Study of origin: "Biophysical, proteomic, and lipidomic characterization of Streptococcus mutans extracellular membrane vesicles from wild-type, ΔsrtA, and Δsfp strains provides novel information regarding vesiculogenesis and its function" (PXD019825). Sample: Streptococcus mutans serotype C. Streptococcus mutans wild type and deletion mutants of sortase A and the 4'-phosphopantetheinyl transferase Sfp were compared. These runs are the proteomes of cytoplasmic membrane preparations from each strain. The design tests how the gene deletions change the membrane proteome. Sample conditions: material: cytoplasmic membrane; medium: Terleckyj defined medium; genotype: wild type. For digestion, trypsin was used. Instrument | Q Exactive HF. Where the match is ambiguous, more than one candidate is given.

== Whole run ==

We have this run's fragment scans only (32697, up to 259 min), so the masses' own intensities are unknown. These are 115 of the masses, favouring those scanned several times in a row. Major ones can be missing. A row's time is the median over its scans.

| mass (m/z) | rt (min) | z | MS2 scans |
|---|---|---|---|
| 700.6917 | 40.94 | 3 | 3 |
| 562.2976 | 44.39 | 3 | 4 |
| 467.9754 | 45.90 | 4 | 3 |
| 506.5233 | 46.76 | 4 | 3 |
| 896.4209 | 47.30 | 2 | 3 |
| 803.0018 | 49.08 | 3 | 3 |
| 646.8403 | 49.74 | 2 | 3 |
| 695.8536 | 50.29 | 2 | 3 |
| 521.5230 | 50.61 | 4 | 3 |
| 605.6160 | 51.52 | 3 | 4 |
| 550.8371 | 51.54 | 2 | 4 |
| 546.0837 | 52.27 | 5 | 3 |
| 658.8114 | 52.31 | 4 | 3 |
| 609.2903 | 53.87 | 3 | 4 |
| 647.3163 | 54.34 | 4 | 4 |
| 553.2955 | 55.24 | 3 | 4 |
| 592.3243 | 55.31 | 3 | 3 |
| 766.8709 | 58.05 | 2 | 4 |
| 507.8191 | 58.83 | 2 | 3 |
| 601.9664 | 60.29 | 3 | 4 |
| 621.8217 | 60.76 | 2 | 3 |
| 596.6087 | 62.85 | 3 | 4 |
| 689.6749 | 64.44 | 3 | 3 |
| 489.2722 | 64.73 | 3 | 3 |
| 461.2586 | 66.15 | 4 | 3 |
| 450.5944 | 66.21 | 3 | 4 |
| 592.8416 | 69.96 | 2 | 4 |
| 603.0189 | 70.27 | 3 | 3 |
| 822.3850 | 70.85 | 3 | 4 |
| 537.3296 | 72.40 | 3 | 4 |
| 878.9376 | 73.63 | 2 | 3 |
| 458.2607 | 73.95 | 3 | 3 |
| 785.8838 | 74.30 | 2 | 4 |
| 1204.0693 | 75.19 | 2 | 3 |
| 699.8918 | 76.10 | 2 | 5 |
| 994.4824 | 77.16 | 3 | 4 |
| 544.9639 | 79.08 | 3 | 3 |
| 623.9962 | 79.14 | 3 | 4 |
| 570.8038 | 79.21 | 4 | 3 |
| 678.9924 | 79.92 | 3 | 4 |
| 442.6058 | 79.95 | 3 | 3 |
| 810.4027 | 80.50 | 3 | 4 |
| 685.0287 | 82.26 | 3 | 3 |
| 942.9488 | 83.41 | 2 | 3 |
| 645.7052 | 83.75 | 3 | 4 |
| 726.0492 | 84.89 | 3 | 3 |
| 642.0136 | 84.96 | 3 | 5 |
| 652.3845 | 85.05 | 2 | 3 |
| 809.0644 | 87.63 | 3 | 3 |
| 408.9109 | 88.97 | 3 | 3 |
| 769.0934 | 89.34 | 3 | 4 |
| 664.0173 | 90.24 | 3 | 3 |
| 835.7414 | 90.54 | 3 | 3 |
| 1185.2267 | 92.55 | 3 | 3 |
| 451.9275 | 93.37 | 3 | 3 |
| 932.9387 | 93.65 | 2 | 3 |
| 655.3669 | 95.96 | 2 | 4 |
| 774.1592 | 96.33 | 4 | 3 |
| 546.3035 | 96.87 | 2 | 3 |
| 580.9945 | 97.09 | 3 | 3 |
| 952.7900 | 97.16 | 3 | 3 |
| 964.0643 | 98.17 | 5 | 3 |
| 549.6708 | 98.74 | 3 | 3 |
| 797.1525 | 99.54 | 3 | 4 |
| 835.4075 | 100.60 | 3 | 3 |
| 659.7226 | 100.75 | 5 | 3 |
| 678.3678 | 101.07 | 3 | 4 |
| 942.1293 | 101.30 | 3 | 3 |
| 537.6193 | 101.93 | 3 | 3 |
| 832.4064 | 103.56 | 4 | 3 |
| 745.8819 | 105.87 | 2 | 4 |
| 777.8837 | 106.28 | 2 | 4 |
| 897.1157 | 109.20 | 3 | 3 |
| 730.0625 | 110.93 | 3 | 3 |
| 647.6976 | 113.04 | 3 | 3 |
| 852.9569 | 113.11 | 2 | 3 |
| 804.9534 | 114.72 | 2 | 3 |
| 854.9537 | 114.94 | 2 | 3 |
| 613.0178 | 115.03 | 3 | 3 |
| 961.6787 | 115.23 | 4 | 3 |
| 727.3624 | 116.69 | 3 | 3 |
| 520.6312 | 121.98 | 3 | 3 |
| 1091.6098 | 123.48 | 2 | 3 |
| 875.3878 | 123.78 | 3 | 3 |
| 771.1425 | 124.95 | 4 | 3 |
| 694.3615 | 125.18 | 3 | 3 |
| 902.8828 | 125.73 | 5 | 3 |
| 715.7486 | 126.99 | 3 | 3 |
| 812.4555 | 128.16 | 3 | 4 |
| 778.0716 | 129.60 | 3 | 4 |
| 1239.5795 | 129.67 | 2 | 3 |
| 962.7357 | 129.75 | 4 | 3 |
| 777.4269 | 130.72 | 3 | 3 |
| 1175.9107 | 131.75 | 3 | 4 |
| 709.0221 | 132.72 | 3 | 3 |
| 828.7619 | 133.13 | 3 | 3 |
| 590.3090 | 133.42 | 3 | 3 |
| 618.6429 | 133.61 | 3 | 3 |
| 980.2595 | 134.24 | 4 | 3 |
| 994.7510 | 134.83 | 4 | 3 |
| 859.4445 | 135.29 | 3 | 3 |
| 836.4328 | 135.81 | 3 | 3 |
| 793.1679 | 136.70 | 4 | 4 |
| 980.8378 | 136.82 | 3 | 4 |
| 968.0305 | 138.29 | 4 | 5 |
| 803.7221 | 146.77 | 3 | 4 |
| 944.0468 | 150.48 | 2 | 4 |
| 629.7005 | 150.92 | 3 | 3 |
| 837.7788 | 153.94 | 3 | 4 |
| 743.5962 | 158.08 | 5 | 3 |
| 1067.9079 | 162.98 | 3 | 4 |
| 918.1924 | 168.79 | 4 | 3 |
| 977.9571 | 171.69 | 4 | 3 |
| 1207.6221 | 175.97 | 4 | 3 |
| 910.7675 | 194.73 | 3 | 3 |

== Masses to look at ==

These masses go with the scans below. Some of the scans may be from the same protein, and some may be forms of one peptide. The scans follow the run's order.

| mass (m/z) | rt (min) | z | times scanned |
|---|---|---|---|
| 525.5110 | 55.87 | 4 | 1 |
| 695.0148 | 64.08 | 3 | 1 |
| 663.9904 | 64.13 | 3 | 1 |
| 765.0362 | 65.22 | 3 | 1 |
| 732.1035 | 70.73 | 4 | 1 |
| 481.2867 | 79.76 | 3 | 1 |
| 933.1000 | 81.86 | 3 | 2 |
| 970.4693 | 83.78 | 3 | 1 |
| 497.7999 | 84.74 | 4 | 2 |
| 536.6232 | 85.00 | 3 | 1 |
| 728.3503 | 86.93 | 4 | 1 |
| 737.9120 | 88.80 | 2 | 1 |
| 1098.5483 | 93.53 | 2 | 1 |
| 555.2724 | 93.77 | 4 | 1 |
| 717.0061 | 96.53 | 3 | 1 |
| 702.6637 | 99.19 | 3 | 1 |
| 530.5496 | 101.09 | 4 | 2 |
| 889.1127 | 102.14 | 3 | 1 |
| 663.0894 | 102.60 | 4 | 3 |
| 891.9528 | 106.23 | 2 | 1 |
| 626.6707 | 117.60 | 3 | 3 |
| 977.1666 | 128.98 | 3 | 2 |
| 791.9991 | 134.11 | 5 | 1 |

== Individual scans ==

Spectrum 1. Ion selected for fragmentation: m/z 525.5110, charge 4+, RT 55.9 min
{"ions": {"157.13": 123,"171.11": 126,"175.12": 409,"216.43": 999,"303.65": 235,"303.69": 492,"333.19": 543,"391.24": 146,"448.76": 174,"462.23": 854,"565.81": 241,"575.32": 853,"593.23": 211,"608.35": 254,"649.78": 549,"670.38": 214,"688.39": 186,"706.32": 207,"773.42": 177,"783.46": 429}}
Peak identities: y1 +R = 175.12, y3 +TG = 333.19, y4 +E = 462.23, y5 +L = 575.32, y6 +I = 688.39, b9 2+ = 593.23, b10 2+ +L = 649.78, b11 2+ +I = 706.32, y6-H2O = 670.38, y7-H2O = 783.46
Peptide matches:
1. DM[Oxidation]HKFEDHELIILETGR	90%
Source protein: Ribonuclease J (rnj, A0AAX1K353)

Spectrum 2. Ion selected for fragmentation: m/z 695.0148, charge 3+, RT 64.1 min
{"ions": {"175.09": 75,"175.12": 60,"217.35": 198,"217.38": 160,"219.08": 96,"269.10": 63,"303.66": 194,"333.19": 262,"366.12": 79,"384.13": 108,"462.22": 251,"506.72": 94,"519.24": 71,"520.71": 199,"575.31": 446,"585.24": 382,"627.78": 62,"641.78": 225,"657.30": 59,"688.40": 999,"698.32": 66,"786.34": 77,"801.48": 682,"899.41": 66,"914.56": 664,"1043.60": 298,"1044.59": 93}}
Relative to scan 1, the neutral mass is about 15.99 Da lighter. The peaks in common include scan 1's y1, y3, y5 and y6. Shifted by that mass, divided by the ion's charge: that scan's b9 2+ to 585.24, b10 2+ to 641.78, b11 2+ to 698.32.
Peak identities: y1 +R = 175.12, y3 +TG = 333.19, y5 +LE = 575.31, y6 +I = 688.40, y7 +I = 801.48, y8 +L = 914.56, y9 +E = 1043.60, b3 +DMH = 384.13, b8 2+ = 520.71, b9 2+ +E = 585.24, b10 2+ +L = 641.78, b11 2+ +I = 698.32, b3-H2O = 366.12, a2 = 219.08, internal-MH = 269.10
Peptide matches:
1. DMHKFEDHELIILETGR	99%
Source protein: Ribonuclease J (rnj, A0AAX1K353)

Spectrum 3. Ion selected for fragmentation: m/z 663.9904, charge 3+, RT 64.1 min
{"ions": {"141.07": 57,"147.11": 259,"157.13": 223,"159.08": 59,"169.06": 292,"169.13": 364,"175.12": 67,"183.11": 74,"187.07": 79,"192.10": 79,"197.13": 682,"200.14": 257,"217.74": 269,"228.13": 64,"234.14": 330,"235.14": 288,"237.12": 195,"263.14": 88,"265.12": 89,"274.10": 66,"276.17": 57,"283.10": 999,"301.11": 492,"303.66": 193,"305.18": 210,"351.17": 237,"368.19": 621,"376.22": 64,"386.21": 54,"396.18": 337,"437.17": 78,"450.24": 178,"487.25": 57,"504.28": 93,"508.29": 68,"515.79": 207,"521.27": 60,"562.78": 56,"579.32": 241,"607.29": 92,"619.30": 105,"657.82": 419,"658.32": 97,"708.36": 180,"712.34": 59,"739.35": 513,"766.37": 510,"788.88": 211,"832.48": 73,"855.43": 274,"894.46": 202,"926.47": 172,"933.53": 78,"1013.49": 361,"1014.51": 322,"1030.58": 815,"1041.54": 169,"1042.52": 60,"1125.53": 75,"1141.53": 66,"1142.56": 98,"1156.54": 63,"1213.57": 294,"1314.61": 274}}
Peak identities: y1 +K = 147.11, y2 +S = 234.14, y3 +A = 305.18, y4 +A = 376.22, y5 +Q = 504.28, y6 +D = 619.30, y7 +F = 766.37, y8 +K = 894.46, y9 +F = 1041.54, y9 2+ = 521.27, y10 +D = 1156.54, y11 +G = 1213.57, y11 2+ = 607.29, y12 +T = 1314.61, y12 2+ = 657.82, y13 2+ +Y = 739.35, y14 2+ +V = 788.88, b2 +EG = 187.07, b3 +N = 301.11, y5-NH3 = 487.25, b2-H2O = 169.06, b3-H2O = 283.10, b4-H2O = 396.18, a2 = 159.08, p-NH3 3+ = 658.32, internal-NI-CO = 200.14, internal-NI = 228.13, internal-VY-CO = 235.14, internal-YT-CO = 237.12, internal-VY = 263.14, internal-YT = 265.12, internal-TGD = 274.10, internal-FK = 276.17
Peptide matches:
1. EGNIVYTGDFKFDQAASK	99%
Source protein: Ribonuclease J (rnj, A0AAX1K353)
Apparently also in the isolation window: AIQSAFEAGYLR/2 at m/z 663.35, with y1 = 175.12, y4 = 508.29, y5 = 579.32, y6 = 708.36, y7 = 855.43, y8 = 926.47

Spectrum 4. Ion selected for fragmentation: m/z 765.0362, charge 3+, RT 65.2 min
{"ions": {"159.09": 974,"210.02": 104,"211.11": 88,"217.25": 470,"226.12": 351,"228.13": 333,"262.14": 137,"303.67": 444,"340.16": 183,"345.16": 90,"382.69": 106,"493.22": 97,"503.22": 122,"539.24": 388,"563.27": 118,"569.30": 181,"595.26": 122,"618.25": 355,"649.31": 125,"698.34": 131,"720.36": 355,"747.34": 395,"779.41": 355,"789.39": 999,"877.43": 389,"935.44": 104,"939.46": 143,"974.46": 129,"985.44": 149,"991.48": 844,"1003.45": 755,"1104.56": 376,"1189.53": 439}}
Peak identities: y2 +DK = 262.14, y4 +NY = 539.24, y6 2+ +PQ = 382.69, y7 +L = 877.43, y8 +N = 991.48, y9 +L = 1104.56, b7 = 569.30, b8 +E = 698.34, b11 +M[Oxidation]TG = 1003.45, b12 +W = 1189.53, b12 2+ = 595.26, y6-NH3 = 747.34, y8-NH3 = 974.46, y13-H2O 2+ = 789.39, b11-CH4SO = 939.46, b11-H2O = 985.44, b11-H2O 2+ = 493.22, internal-PQ = 226.12, internal-LN = 228.13, internal-PQN = 340.16, internal-TGW = 345.16, internal-PQNY = 503.22, internal-PQNYD = 618.25, imm. W = 159.09
Peptide matches:
1. KGTGPGAEM[Oxidation]TGWLNLPQNYDK	90%
Source protein: Glucose-6-phosphate isomerase (pgi, Q9X670)

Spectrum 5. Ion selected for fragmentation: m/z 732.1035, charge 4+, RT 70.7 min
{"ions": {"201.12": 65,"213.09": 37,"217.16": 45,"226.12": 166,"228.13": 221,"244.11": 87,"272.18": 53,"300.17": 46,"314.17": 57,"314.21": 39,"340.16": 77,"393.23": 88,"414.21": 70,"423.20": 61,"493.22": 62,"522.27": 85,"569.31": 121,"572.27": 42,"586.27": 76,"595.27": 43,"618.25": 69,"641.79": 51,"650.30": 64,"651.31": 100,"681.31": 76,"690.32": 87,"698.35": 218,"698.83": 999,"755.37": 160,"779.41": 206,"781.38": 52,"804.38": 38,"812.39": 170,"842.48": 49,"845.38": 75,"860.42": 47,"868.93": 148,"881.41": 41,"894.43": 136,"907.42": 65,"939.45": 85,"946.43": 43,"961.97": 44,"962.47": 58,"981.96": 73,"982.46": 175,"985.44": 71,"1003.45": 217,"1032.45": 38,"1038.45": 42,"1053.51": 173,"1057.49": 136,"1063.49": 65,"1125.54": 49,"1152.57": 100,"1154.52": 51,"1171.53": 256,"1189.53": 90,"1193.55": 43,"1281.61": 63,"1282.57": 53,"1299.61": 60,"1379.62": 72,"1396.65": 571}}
Compared with scan 4, the neutral mass is about 632.30 Da heavier. Shared peaks include that scan's b7, b8, b11, b12 and b12 2+. Shifted by that mass, divided by the ion's charge: that scan's y2 to 894.43 (y7 here), y4 to 1171.53 (y9 here), y6 2+ to 698.83 (y11 2+ here).
Peak identities: y3 +FAR = 393.23, y4 +E = 522.27, y5 +E = 651.31, y6 +K = 779.41, y7 +D = 894.43, y8 +Y = 1057.49, y9 +N = 1171.53, y10 +Q = 1299.61, y10 2+ = 650.30, y11 +P = 1396.65, y11 2+ = 698.83, y12 2+ +L = 755.37, y13 2+ +N = 812.39, y14 2+ +L = 868.93, y15 2+ +W = 961.97, b7 = 569.31, b8 +E = 698.35, b9 +M[Oxidation] = 845.38, b9 2+ = 423.20, b10 +T = 946.43, b11 +G = 1003.45, b12 +W = 1189.53, b12 2+ = 595.27, y9-NH3 = 1154.52, y10-NH3 = 1282.57, y10-NH3 2+ = 641.79, y11-NH3 = 1379.62, y11-NH3 2+ = 690.32, y14-NH3 2+ = 860.42, b8-NH3 = 681.31, b9-CH4SO = 781.38, b11-CH4SO = 939.45, b11-H2O = 985.44, b11-H2O 2+ = 493.22, b12-CH4SO = 1125.54, b22-H2O 2+ = 1193.55, internal-PQ = 226.12, internal-LN = 228.13, internal-GW = 244.11, internal-WL-CO = 272.18, internal-WL = 300.17, internal-PQN = 340.16, internal-WLN = 414.21, internal-PQNYD = 618.25, y15 2+ 13C = 962.47
Peptide matches:
1. KGTGPGAEM[Oxidation]TGWLNLPQNYDKEEFAR	99%
Source protein: Glucose-6-phosphate isomerase (pgi, Q9X670)

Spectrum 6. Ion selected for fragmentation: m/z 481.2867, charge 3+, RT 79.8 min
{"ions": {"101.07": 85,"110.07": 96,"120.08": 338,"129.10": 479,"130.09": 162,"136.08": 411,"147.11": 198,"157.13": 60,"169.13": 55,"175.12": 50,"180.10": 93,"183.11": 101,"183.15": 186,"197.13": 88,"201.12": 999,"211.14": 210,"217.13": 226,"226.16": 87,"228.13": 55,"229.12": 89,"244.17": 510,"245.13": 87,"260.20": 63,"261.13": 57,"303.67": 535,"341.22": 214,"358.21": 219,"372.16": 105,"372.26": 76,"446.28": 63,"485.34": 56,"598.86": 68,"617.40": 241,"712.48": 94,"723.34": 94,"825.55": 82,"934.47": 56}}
Peak identities: y1 +K = 147.11, y2 +P = 244.17, y3 +K = 372.26, y4 +L = 485.34, y6 +NL = 712.48, y7 +I = 825.55, b2 +DL = 229.12, y1-H2O = 129.10, y1-NH3 = 130.09, y2-H2O = 226.16, y10-NH3 2+ = 598.86, a2 = 201.12, internal-INL = 341.22, imm. Q = 101.07
Peptide matches:
1. DLQLM[Oxidation]INLLKPK	99%
Source protein: Ribonuclease J (rnj, A0AAX1K353)

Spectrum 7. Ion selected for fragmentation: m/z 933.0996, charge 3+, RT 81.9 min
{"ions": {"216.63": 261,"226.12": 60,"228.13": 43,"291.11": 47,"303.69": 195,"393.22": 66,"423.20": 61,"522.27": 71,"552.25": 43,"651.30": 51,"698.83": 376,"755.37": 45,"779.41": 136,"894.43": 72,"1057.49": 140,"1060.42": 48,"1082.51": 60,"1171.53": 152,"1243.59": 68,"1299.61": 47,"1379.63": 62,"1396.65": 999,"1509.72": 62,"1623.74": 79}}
Against scan 5, the neutral mass is about 128.11 Da lighter. Recurring here: scan 5's y6, y7, y8, y9, y10, y11, y11 2+ and y12 2+.
Peak identities: y3 +FAR = 393.22, y4 +E = 522.27, y5 +E = 651.30, y6 +K = 779.41, y7 +D = 894.43, y8 +Y = 1057.49, y9 +N = 1171.53, y10 +Q = 1299.61, y11 +P = 1396.65, y11 2+ = 698.83, y12 +L = 1509.72, y12 2+ = 755.37, y13 +N = 1623.74, y11-NH3 = 1379.63, b6-H2O = 423.20, internal-PQ = 226.12, internal-LN = 228.13
Peptide matches:
1. GTGPGAEM[Oxidation]TGWLNLPQNYDKEEFAR	90%
Source protein: Glucose-6-phosphate isomerase (pgi, Q9X670)

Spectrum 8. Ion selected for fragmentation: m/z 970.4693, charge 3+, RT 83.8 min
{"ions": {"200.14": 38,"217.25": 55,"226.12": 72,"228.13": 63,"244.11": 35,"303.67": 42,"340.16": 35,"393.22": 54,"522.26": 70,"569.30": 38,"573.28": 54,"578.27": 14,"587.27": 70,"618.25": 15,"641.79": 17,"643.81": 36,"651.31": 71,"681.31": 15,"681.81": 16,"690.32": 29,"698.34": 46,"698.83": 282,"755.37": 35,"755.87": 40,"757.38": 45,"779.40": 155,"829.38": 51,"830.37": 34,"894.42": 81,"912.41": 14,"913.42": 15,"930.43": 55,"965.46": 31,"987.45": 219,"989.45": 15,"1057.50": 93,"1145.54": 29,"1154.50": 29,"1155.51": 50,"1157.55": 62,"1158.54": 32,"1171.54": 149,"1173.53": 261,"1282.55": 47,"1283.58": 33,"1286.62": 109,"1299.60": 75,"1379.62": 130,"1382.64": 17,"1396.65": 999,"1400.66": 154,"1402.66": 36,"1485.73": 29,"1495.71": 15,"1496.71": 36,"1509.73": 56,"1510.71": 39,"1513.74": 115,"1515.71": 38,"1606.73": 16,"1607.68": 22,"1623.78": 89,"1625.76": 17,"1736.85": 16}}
Against scan 5, the neutral mass is about 16.00 Da lighter. Recurring here: scan 5's y6, y7, y8, y9, y10, y11, y11 2+ and y12 2+. Moved by the same mass, divided by the ion's charge: scan 5's b9 to 829.38, b10 to 930.43, b11 to 987.45, b12 to 1173.53, b12 2+ to 587.27.
Peak identities: y3 +FAR = 393.22, y4 +E = 522.26, y5 +E = 651.31, y6 +K = 779.40, y7 +D = 894.42, y8 +Y = 1057.50, y9 +N = 1171.54, y10 +Q = 1299.60, y11 +P = 1396.65, y11 2+ = 698.83, y12 +L = 1509.73, y12 2+ = 755.37, y13 +N = 1623.78, y14 +L = 1736.85, b7 = 569.30, b8 +E = 698.34, b9 +M = 829.38, b10 +T = 930.43, b11 +G = 987.45, b12 +W = 1173.53, b12 2+ = 587.27, b13 +L = 1286.62, b13 2+ = 643.81, b14 +N = 1400.66, b15 +L = 1513.74, b15 2+ = 757.38, y9-NH3 = 1154.50, y10-NH3 2+ = 641.79, y11-NH3 = 1379.62, y11-NH3 2+ = 690.32, y13-NH3 = 1606.73, b10-H2O = 912.41, b12-H2O = 1155.51, b12-H2O 2+ = 578.27, b14-H2O = 1382.64, b15-NH3 = 1496.71, a12 = 1145.54, internal-LN-CO = 200.14, internal-PQ = 226.12, internal-LN = 228.13, internal-GW = 244.11, internal-PQN = 340.16, internal-PQNYD = 618.25, y12 2+ 13C = 755.87, b10-H2O 13C = 913.42
Peptide matches:
1. KGTGPGAEMTGWLNLPQNYDKEEFAR	99%
Source protein: Glucose-6-phosphate isomerase (pgi, Q9X670)

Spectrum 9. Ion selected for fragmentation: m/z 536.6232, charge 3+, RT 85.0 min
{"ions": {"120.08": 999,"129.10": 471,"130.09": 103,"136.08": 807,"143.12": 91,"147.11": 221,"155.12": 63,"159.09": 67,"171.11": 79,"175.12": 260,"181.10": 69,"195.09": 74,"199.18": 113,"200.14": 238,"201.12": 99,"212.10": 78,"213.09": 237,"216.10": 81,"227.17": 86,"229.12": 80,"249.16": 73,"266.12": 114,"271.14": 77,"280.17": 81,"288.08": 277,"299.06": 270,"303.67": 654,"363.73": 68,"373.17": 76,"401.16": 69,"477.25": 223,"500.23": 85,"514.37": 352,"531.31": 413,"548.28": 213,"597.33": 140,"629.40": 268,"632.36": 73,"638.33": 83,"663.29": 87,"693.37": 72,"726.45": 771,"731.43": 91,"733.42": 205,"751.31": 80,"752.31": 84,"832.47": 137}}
Peak identities: y1 +K = 147.11, y5 = 531.31, y6 +T = 632.36, y7 +T = 733.42, y8 +V = 832.47, b3 +DGD = 288.08, b4 +L = 401.16, b5 +V = 500.23, b6 +Y = 663.29, y1-H2O = 129.10, y1-NH3 = 130.09, a4 = 373.17, imm. Y = 136.08
Peptide matches:
1. DGDLVYIVTTPTVSK	99%
Source protein: Ribonuclease J (rnj, A0AAX1K353)

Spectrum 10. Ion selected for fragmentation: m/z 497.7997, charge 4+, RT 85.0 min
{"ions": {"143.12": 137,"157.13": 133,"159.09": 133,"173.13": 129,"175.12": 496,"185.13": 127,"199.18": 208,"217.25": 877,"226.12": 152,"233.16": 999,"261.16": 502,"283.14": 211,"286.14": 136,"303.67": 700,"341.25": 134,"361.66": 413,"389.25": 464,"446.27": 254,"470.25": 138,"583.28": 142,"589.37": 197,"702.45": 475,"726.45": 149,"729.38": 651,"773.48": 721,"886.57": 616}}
Peak identities: y3 +NKK = 389.25, y5 +TV = 589.37, y6 +L = 702.45, y7 +A = 773.48, y8 +I = 886.57, b3 +KVL = 341.25, b7 = 729.38, internal-DGI = 286.14
Peptide matches:
1. KVLSEDGIFIIALTVNKK	90%
Source protein: Ribonuclease J (rnj, A0AAX1K353)

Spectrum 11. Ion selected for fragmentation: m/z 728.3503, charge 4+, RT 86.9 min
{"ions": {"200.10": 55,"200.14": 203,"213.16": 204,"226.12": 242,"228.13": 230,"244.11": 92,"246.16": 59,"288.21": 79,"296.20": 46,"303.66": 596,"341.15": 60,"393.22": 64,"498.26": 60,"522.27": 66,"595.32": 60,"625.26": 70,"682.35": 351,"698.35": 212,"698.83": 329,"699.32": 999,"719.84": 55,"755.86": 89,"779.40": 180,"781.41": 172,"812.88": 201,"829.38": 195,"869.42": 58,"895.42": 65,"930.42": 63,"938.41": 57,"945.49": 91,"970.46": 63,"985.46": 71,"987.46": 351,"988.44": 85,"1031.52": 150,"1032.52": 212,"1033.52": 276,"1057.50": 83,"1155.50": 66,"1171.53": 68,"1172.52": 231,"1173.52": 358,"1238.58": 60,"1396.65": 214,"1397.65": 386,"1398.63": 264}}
Against scan 8, the neutral mass is about 0.99 Da heavier. Shared peaks include that scan's b9, b10, b11, b12, y3, y4, y6 and y8. Moved by the same mass, divided by the ion's charge: that scan's y9 to 1172.52, y11 to 1397.65, y11 2+ to 699.32, y12 2+ to 755.86.
Peak identities: y2 +AR = 246.16, y3 +F = 393.22, y4 +E = 522.27, y6 +KE = 779.40, y8 +YD = 1057.50, y9 +N[Deamidated] = 1172.52, y11 +PQ = 1397.65, y11 2+ = 699.32, y12 2+ +L = 755.86, y13 2+ +N = 812.88, y14 2+ +L = 869.42, y19 2+ = 1171.53, b6 = 498.26, b8 +AE = 698.35, b9 +M = 829.38, b10 +T = 930.42, b11 +G = 987.46, b12 +W = 1173.52, y9-NH3 = 1155.50, internal-LN-CO = 200.14, internal-PQ = 226.12, internal-LN = 228.13, internal-GW = 244.11, internal-PQN[Deamidated] = 341.15
Peptide matches:
1. KGTGPGAEMTGWLNLPQN[Deamidated]YDKEEFAR	85%
2. KGTGPGAEMTGWLNLPQ[Deamidated]NYDKEEFAR	5%
Source protein: Glucose-6-phosphate isomerase (pgi, Q9X670)

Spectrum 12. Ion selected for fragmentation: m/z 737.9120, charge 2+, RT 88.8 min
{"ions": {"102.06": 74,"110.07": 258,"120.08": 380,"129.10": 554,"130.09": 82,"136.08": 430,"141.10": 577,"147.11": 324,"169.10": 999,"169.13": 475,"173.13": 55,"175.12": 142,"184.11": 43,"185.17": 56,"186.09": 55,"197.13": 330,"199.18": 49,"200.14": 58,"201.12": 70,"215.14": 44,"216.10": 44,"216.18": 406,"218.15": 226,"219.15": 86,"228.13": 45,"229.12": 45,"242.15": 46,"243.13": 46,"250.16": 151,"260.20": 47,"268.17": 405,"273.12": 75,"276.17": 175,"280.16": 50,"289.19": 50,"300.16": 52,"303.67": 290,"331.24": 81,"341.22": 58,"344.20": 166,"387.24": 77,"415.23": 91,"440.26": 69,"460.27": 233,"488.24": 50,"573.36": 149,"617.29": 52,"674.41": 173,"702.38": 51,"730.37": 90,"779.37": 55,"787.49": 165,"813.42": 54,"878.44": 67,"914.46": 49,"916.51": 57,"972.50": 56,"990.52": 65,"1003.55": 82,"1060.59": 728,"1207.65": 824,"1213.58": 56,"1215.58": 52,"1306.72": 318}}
Peak identities: y1 +K = 147.11, y2 +A = 218.15, y3 +L = 331.24, y4 +E = 460.27, y5 +I = 573.36, y6 +T = 674.41, y7 +L = 787.49, y9 +SE = 1003.55, y10 +G = 1060.59, y11 +F = 1207.65, y12 +V = 1306.72, y13 2+ +P = 702.38, b2 +AP = 169.10, b3 +V = 268.17, b4 +F = 415.23, y1-H2O = 129.10, y1-NH3 = 130.09, y2-H2O = 200.14, y2-NH3 = 201.12, b3-H2O = 250.16, a2 = 141.10, a4 = 387.24, internal-PV-CO = 169.13, internal-PV = 197.13, internal-LT = 215.14, internal-EL = 243.13, internal-PVF = 344.20, internal-PVFGSE = 617.29, imm. E = 102.06, imm. F = 120.08
Peptide matches:
1. APVFGSELTIELAK	99%
Source protein: Ribonuclease J (rnj, A0AAX1K353)

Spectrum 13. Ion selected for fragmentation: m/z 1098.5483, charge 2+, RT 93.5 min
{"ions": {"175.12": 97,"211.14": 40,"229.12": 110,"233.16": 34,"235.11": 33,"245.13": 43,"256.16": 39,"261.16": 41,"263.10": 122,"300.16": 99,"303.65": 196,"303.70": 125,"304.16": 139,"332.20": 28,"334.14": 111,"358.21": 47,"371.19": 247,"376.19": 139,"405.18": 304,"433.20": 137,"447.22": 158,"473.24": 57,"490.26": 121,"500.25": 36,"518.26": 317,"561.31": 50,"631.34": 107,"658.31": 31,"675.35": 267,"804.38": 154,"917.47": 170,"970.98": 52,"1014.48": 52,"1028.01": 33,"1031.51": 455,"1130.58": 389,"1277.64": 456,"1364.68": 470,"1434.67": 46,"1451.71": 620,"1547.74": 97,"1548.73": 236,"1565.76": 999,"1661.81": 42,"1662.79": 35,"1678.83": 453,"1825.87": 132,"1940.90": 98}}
Peak identities: y1 +R = 175.12, y2 +E = 304.16, y3 +E = 433.20, y4 +K = 561.31, y5 +N = 675.35, y6 +E = 804.38, y7 +L = 917.47, y8 +N = 1031.51, y9 +V = 1130.58, y10 +F = 1277.64, y11 +S = 1364.68, y12 +S = 1451.71, y13 +N = 1565.76, y14 +L = 1678.83, y16 2+ +DF = 970.98, b3 +AAI = 256.16, b4 +D = 371.19, b5 +F = 518.26, b6 +L = 631.34, y5-NH3 = 658.31, y8-NH3 = 1014.48, y12-NH3 = 1434.67, y13-H2O = 1547.74, y13-NH3 = 1548.73, y14-NH3 = 1661.81, b5-H2O = 500.25, a5 = 490.26, internal-ID = 229.12, internal-FL-CO = 233.16, internal-SF = 235.11, internal-FL = 261.16, internal-DF = 263.10, internal-AID = 300.16, internal-IDF = 376.19, internal-AIDF = 447.22
Peptide matches:
1. AAIDFLNSSFVNLENKEER	99%
Source protein: Glucose-6-phosphate isomerase (pgi, Q9X670)

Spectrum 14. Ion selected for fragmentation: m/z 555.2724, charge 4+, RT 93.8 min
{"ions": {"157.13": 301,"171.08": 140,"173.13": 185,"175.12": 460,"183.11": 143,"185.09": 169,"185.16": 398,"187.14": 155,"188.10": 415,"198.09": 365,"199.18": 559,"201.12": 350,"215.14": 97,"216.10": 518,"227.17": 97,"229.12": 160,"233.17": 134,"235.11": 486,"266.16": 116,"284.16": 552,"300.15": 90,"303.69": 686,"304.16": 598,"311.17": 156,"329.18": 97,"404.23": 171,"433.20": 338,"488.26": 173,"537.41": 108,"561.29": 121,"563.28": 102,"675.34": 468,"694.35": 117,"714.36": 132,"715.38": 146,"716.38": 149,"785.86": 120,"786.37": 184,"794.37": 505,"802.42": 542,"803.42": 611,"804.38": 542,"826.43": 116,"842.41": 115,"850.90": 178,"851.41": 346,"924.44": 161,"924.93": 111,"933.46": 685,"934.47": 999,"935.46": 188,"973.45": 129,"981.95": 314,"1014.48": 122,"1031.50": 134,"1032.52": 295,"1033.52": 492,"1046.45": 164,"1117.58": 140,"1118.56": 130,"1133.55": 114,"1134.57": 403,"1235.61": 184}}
Peak identities: none made
Peptide matches: not identified

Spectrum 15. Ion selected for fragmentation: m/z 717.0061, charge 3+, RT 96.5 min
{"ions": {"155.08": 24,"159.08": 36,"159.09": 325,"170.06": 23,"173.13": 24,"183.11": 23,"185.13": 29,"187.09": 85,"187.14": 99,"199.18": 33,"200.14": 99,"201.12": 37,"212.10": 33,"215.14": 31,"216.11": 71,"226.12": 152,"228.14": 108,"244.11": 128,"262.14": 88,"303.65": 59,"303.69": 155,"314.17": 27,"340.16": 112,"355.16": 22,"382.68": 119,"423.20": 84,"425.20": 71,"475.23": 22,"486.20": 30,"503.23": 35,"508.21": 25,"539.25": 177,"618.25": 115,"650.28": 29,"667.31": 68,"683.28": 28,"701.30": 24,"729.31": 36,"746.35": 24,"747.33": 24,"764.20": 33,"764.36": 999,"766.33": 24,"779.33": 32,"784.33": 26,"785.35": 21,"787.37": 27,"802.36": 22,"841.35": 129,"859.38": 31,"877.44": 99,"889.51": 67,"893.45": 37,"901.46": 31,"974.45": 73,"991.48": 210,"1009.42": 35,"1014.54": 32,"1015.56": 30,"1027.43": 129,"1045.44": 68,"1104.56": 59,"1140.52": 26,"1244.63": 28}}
Compared with scan 4, this peptide measures about 144.09 Da lighter. Shared peaks include scan 4's y2, y4, y6 2+, y7, y8 and y9. Moved by the same mass: scan 4's b12 to 1045.44 (b11 here).
Peak identities: y2 +DK = 262.14, y3 +Y = 425.20, y4 +N = 539.25, y5 +Q = 667.31, y6 +P = 764.36, y6 2+ = 382.68, y7 +L = 877.44, y8 +N = 991.48, y9 +L = 1104.56, b2 +GT = 159.08, b8 = 701.30, b11 +TGW = 1045.44, y5-NH3 = 650.28, y6-H2O = 746.35, y6-NH3 = 747.33, y8-NH3 = 974.45, b6-H2O = 423.20, b8-H2O = 683.28, b9-H2O = 784.33, b10-H2O = 841.35, b11-H2O = 1027.43, b12-H2O = 1140.52, internal-GP = 155.08, internal-LN-CO = 200.14, internal-GPG = 212.10, internal-GW-CO = 216.11, internal-PQ = 226.12, internal-LN = 228.14, internal-GW = 244.11, internal-PQN = 340.16, internal-PGAE = 355.16, internal-PGAEM = 486.20, internal-PQNY = 503.23, internal-PQNYD = 618.25, imm. W = 159.09
Peptide matches:
1. GTGPGAEMTGWLNLPQNYDK	99%
Source protein: Glucose-6-phosphate isomerase (pgi, Q9X670)

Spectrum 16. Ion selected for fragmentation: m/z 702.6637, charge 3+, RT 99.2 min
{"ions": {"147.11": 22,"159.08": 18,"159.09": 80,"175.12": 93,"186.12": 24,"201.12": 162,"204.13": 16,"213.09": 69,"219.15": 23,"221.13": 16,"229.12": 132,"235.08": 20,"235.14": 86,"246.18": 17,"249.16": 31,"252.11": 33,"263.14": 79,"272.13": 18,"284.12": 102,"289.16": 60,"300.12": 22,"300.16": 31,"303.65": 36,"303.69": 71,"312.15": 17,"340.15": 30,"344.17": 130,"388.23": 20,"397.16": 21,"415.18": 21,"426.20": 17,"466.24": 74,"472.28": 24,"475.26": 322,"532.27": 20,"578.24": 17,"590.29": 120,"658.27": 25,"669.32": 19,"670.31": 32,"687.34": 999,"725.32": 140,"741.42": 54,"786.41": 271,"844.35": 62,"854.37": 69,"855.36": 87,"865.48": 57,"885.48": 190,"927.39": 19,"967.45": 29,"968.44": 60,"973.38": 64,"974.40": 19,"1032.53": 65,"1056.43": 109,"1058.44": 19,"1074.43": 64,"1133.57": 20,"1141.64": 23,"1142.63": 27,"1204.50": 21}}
Peak identities: y1 +R = 175.12, y3 +GG = 289.16, y4 +V = 388.23, y5 +S = 475.26, y6 +D = 590.29, y7 +P = 687.34, y7 2+ = 344.17, y8 +V = 786.41, y9 +V = 885.48, y10 +F = 1032.53, b2 +VE = 229.12, b3 +A = 300.16, b4 +D = 415.18, b7 +AN[Deamidated]G = 658.27, b8 +W = 844.35, b9 +E = 973.38, b10 +T = 1074.43, y3-NH3 = 272.13, y7-NH3 = 670.31, b10-H2O = 1056.43, a2 = 201.12, internal-PD = 213.09, internal-PDS = 300.12, internal-VPD = 312.15, imm. W = 159.09
Peptide matches:
1. VEADAN[Deamidated]GWETFVVPDSVGGR	95%
Source protein: Glucose-6-phosphate isomerase (pgi, Q9X670)

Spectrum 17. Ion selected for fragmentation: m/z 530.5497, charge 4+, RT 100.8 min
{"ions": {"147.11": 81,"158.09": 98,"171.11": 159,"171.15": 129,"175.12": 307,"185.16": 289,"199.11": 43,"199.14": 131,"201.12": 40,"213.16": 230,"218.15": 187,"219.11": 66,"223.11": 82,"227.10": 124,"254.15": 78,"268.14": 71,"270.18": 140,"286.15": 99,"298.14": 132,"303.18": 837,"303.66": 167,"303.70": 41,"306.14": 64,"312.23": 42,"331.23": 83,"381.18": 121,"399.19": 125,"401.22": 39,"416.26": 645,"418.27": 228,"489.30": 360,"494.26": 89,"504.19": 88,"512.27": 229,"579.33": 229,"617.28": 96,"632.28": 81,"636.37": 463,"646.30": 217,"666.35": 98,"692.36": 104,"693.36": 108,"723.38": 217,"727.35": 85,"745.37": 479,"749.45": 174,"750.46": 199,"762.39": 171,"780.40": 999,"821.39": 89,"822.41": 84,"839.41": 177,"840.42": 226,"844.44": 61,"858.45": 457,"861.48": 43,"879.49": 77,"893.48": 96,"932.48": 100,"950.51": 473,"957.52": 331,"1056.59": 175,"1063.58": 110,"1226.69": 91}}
Peak identities: y1 +R = 175.12, y3 +GA = 303.18, y4 +L = 416.26, y5 +Y = 579.33, y6 +S = 666.35, y7 +G = 723.38, y8 +G = 780.40, y9 +I = 893.48, y10 +G = 950.51, y11 +I = 1063.58, b6 = 646.30, b7 +V = 745.37, b8 +L = 858.45, b9 +V = 957.52, b10 +V = 1056.59, b12 +IG = 1226.69, y1-NH3 = 158.09, y3-NH3 = 286.15, y8-H2O = 762.39, y10-H2O = 932.48, b7-H2O = 727.35, internal-IG = 171.11, internal-VV-CO = 171.15, internal-VL-CO = 185.16, internal-VV = 199.14, internal-VL = 213.16, internal-VIG = 270.18, internal-VLV = 312.23
Peptide matches:
1. IKSDSDVLVVIGIGGSYLGAR	99%
Source protein: a variant or close relative of Glucose-6-phosphate isomerase (pgi, Q9X670)

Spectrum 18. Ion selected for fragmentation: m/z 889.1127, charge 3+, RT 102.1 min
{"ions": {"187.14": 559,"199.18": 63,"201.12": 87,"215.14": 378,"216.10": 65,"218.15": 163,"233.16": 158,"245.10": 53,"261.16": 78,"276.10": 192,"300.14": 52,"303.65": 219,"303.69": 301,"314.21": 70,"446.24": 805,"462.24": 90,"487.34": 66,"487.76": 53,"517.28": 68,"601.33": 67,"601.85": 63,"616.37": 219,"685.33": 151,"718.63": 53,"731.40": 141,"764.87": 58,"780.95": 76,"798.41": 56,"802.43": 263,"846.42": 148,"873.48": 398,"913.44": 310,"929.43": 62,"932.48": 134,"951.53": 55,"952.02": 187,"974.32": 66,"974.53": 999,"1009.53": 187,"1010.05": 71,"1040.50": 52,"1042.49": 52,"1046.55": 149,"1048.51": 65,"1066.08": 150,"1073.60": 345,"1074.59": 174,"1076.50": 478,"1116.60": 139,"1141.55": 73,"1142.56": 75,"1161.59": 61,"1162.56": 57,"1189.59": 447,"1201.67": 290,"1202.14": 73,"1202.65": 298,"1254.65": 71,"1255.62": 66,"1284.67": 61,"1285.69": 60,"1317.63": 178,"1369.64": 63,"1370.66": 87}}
Peak identities: y4 = 487.34, y5 +E = 616.37, y6 +D = 731.40, y7 +A = 802.43, y8 +A = 873.48, y9 +T = 974.53, y9 2+ = 487.76, y10 +V = 1073.60, y11 +Q = 1201.67, y11 2+ = 601.33, b2 +FL = 261.16, b6 = 685.33, b7 +L = 798.41, b8 +D = 913.44, b9 +Y = 1076.50, b10 +I = 1189.59, b11 +Q = 1317.63, b14 2+ +M[Oxidation]QV = 846.42, a2 = 233.16, a9 = 1048.51, a10 = 1161.59, internal-VT = 201.12, internal-QM[Oxidation] = 276.10
Peptide matches:
1. FLASHELDYIQM[Oxidation]QVTAADEALRK	99%
Source protein: Glucose-6-phosphate isomerase (pgi, Q9X670)

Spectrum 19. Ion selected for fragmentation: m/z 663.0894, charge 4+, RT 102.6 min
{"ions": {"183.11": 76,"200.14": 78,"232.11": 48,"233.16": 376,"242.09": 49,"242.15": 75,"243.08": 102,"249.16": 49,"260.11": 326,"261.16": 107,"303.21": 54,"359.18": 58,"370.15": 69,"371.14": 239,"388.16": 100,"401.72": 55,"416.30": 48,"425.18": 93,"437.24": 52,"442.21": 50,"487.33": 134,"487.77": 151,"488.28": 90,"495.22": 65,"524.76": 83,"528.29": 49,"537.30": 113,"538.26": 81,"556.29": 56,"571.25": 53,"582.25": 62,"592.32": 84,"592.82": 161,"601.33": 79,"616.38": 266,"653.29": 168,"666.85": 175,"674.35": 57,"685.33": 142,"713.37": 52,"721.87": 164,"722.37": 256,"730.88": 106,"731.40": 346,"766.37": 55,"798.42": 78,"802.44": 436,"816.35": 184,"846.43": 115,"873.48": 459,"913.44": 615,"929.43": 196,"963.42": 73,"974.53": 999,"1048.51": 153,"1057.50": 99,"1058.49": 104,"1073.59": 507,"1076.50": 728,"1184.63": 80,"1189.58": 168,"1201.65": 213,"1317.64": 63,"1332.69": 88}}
Compared with scan 18, the neutral mass is about 15.99 Da lighter. The peaks in common include scan 18's y6, y7, y8, y9, y9 2+, y10, y11 and y11 2+.
Peak identities: y2 +RK = 303.21, y3 +L = 416.30, y4 +A = 487.33, y5 +E = 616.38, y6 +D = 731.40, y7 +A = 802.44, y7 2+ = 401.72, y8 +A = 873.48, y8 2+ = 437.24, y9 +T = 974.53, y9 2+ = 487.77, y10 +V = 1073.59, y10 2+ = 537.30, y11 +Q = 1201.65, y11 2+ = 601.33, y12 +M = 1332.69, y12 2+ = 666.85, y13 2+ +Q = 730.88, b2 +FL = 261.16, b5 +ASH = 556.29, b6 +E = 685.33, b8 +LD = 913.44, b9 +Y = 1076.50, b10 +I = 1189.58, b11 +Q = 1317.64, y3-NH3 2+ = 200.14, y11-NH3 = 1184.63, y11-H2O 2+ = 592.32, y11-NH3 2+ = 592.82, y13-H2O 2+ = 721.87, y13-NH3 2+ = 722.37, b9-H2O = 1058.49, a2 = 233.16, a5 = 528.29, a9 = 1048.51, internal-QM-CO = 232.11, internal-IQ = 242.15, internal-QM = 260.11, internal-MQV = 359.18, internal-QMQ = 388.16, internal-ASHE = 425.18, internal-HELD = 495.22
Peptide matches:
1. FLASHELDYIQMQVTAADEALRK	99%
Source protein: Glucose-6-phosphate isomerase (pgi, Q9X670)

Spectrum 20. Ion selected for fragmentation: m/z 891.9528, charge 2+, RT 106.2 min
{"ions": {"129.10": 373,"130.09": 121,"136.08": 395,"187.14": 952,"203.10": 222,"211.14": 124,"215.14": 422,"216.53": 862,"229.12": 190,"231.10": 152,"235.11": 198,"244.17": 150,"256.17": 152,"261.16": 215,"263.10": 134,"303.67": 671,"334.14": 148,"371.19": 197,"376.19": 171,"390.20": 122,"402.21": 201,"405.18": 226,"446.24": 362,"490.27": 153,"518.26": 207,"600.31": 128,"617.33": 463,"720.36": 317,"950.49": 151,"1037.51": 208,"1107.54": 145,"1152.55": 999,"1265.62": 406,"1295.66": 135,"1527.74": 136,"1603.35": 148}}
Relative to scan 13, the neutral mass is about 413.19 Da lighter. Recurring here: scan 13's b3, b4 and b5. Moved by the same mass: that scan's y13 to 1152.55 (y10 here), y14 to 1265.62 (y11 here).
Peak identities: y2 +NK = 261.16, y3 +E = 390.20, y5 +NL = 617.33, y8 +SFV = 950.49, y9 +S = 1037.51, y10 +N[Deamidated] = 1152.55, y11 +L = 1265.62, y13 +DF = 1527.74, b3 +AAI = 256.17, b4 +D = 371.19, b5 +F = 518.26, y1-H2O = 129.10, y1-NH3 = 130.09, y5-NH3 = 600.31, a5 = 490.27, internal-IDF = 376.19
Peptide matches:
1. AAIDFLN[Deamidated]SSFVNLENK	99%
Source protein: Glucose-6-phosphate isomerase (pgi, Q9X670)

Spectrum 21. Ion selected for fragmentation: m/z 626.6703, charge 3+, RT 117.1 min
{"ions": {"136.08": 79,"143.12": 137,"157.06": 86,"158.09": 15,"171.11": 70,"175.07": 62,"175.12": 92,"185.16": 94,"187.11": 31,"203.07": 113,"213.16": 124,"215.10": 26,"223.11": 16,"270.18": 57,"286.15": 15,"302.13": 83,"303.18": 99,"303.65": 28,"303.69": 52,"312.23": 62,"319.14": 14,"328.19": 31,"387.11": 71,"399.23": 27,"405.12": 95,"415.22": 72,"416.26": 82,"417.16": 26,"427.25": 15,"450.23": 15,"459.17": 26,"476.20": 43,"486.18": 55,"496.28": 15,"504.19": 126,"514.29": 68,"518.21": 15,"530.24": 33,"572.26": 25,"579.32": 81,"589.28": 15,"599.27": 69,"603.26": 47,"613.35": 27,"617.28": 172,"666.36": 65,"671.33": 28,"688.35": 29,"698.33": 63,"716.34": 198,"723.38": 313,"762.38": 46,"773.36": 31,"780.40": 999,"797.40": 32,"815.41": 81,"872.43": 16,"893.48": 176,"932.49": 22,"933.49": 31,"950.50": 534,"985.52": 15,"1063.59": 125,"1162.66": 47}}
Relative to scan 17, the neutral mass is about 241.18 Da lighter. The peaks in common include that scan's y4, y5, y6, y7, y8, y9, y10 and y11. Moved by the same mass: scan 17's b6 to 405.12 (b4 here), b7 to 504.19 (b5 here), b8 to 617.28 (b6 here), b9 to 716.34 (b7 here), b10 to 815.41 (b8 here).
Peak identities: y1 +R = 175.12, y3 +GA = 303.18, y4 +L = 416.26, y5 +Y = 579.32, y6 +S = 666.36, y7 +G = 723.38, y8 +G = 780.40, y9 +I = 893.48, y10 +G = 950.50, y11 +I = 1063.59, y12 +V = 1162.66, b2 +SD = 203.07, b4 +SD = 405.12, b5 +V = 504.19, b6 +L = 617.28, b7 +V = 716.34, b8 +V = 815.41, b10 +IG = 985.52, y1-NH3 = 158.09, y3-NH3 = 286.15, y4-NH3 = 399.23, y8-H2O = 762.38, y10-H2O = 932.49, y10-NH3 = 933.49, b4-H2O = 387.11, b5-H2O = 486.18, b6-H2O = 599.27, b7-H2O = 698.33, b8-H2O = 797.40, a2 = 175.07, a5 = 476.20, a6 = 589.28, a7 = 688.35, internal-IG-CO = 143.12, internal-IG = 171.11, internal-VL-CO = 185.16, internal-DV-CO = 187.11, internal-VL = 213.16, internal-DV = 215.10, internal-VIG = 270.18, internal-SDV = 302.13, internal-VLV = 312.23, internal-DVL = 328.19, internal-SDVL = 415.22, internal-DSDV = 417.16, internal-DVLV = 427.25, imm. Y = 136.08
Peptide matches:
1. SDSDVLVVIGIGGSYLGAR	99%
Source protein: a variant or close relative of Glucose-6-phosphate isomerase (pgi, Q9X670)

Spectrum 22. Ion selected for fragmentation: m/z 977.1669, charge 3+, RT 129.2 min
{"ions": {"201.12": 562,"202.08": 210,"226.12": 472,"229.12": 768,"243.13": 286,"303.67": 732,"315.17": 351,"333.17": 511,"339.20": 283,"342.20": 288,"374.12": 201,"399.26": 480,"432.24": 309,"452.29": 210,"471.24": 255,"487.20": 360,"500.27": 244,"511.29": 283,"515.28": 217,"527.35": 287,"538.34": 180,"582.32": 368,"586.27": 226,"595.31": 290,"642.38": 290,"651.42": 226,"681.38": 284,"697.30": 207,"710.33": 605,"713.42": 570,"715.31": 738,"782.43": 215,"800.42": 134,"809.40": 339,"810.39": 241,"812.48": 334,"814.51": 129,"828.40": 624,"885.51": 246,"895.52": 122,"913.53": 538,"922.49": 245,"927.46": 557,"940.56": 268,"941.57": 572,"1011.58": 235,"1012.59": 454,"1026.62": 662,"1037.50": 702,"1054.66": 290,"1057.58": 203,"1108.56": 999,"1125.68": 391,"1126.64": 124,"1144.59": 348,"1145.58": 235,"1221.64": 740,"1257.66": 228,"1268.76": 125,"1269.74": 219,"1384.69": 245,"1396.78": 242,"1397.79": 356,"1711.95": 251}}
Peak identities: y3 +ADK = 333.17, y4 +V = 432.24, y5 +Y = 595.31, y6 +D = 710.33, y7 +V = 809.40, y8 +L = 922.49, y9 +D = 1037.50, y10 +A = 1108.56, y11 +L = 1221.64, y12 +Y = 1384.69, b5 = 538.34, b6 +L = 651.42, b8 +YA = 885.51, b10 +GN[Deamidated] = 1057.58, b11 +S = 1144.59, b12 +I = 1257.66, y3-H2O = 315.17, y15-NH3 2+ = 828.40, internal-PQI = 339.20, internal-PQIL = 452.29
Peptide matches:
1. KAPQILYAGN[Deamidated]SISSNYLADLVDYVADK	95%
Source protein: Glucose-6-phosphate isomerase (pgi, Q9X670)

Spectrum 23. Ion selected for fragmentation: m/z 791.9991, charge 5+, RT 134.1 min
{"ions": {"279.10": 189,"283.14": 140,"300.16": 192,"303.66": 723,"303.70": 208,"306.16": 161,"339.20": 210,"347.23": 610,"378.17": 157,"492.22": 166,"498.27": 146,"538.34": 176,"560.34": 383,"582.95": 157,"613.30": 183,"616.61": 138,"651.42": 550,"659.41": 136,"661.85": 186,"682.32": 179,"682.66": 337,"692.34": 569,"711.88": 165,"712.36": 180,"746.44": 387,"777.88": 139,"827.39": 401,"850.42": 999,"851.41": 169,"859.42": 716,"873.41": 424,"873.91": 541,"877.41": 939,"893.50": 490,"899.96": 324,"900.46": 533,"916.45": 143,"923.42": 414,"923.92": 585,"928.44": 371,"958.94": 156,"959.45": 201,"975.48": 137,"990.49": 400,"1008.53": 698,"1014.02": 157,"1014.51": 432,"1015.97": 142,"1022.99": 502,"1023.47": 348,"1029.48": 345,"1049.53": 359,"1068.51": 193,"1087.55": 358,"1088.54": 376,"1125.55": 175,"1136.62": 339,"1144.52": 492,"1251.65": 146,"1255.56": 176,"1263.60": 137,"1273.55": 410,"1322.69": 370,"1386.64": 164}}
Peak identities: none made
Peptide matches: unidentified

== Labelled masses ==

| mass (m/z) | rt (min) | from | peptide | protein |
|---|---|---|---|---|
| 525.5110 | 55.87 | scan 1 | DM[Oxidation]HKFEDHELIILETGR | rnj |
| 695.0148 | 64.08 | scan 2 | DMHKFEDHELIILETGR | rnj |
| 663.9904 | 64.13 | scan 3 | EGNIVYTGDFKFDQAASK | rnj |
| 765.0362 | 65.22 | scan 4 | KGTGPGAEM[Oxidation]TGWLNLPQNYDK | pgi |
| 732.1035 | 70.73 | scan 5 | KGTGPGAEM[Oxidation]TGWLNLPQNYDKEEFAR | pgi |
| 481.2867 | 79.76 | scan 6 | DLQLM[Oxidation]INLLKPK | rnj |
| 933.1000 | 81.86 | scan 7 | GTGPGAEM[Oxidation]TGWLNLPQNYDKEEFAR | pgi |
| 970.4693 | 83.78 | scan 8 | KGTGPGAEMTGWLNLPQNYDKEEFAR | pgi |
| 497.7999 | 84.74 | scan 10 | KVLSEDGIFIIALTVNKK | rnj |
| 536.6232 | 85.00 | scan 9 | DGDLVYIVTTPTVSK | rnj |
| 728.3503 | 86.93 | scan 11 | KGTGPGAEMTGWLNLPQN[Deamidated]YDKEEFAR (site uncertain) | pgi |
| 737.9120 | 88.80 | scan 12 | APVFGSELTIELAK | rnj |
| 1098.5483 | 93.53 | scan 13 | AAIDFLNSSFVNLENKEER | pgi |
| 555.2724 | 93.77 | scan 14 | not assigned | - |
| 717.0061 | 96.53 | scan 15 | GTGPGAEMTGWLNLPQNYDK | pgi |
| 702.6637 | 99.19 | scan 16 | VEADAN[Deamidated]GWETFVVPDSVGGR | pgi |
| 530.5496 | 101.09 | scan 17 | IKSDSDVLVVIGIGGSYLGAR | a variant or close relative of pgi |
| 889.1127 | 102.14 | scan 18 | FLASHELDYIQM[Oxidation]QVTAADEALRK | pgi |
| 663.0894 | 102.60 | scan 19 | FLASHELDYIQMQVTAADEALRK | pgi |
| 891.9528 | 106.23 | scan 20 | AAIDFLN[Deamidated]SSFVNLENK | pgi |
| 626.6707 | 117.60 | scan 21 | SDSDVLVVIGIGGSYLGAR | a variant or close relative of pgi |
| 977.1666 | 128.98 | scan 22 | KAPQILYAGN[Deamidated]SISSNYLADLVDYVADK | pgi |
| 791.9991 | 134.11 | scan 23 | not assigned | - |

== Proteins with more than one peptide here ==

- Scans 1, 2, 3, 6, 9, 10 and 12: 6 peptides of Ribonuclease J (rnj, A0AAX1K353). These scans cover residues 87-100, 152-169, 282-298, 321-335, 370-381 and 457-474 of its 554 residues.
- Scans 4, 5, 7, 8, 11, 13, 15, 16, 17, 18, 19, 20, 21 and 22: 11 peptides of Glucose-6-phosphate isomerase (pgi, Q9X670) or of its close relatives.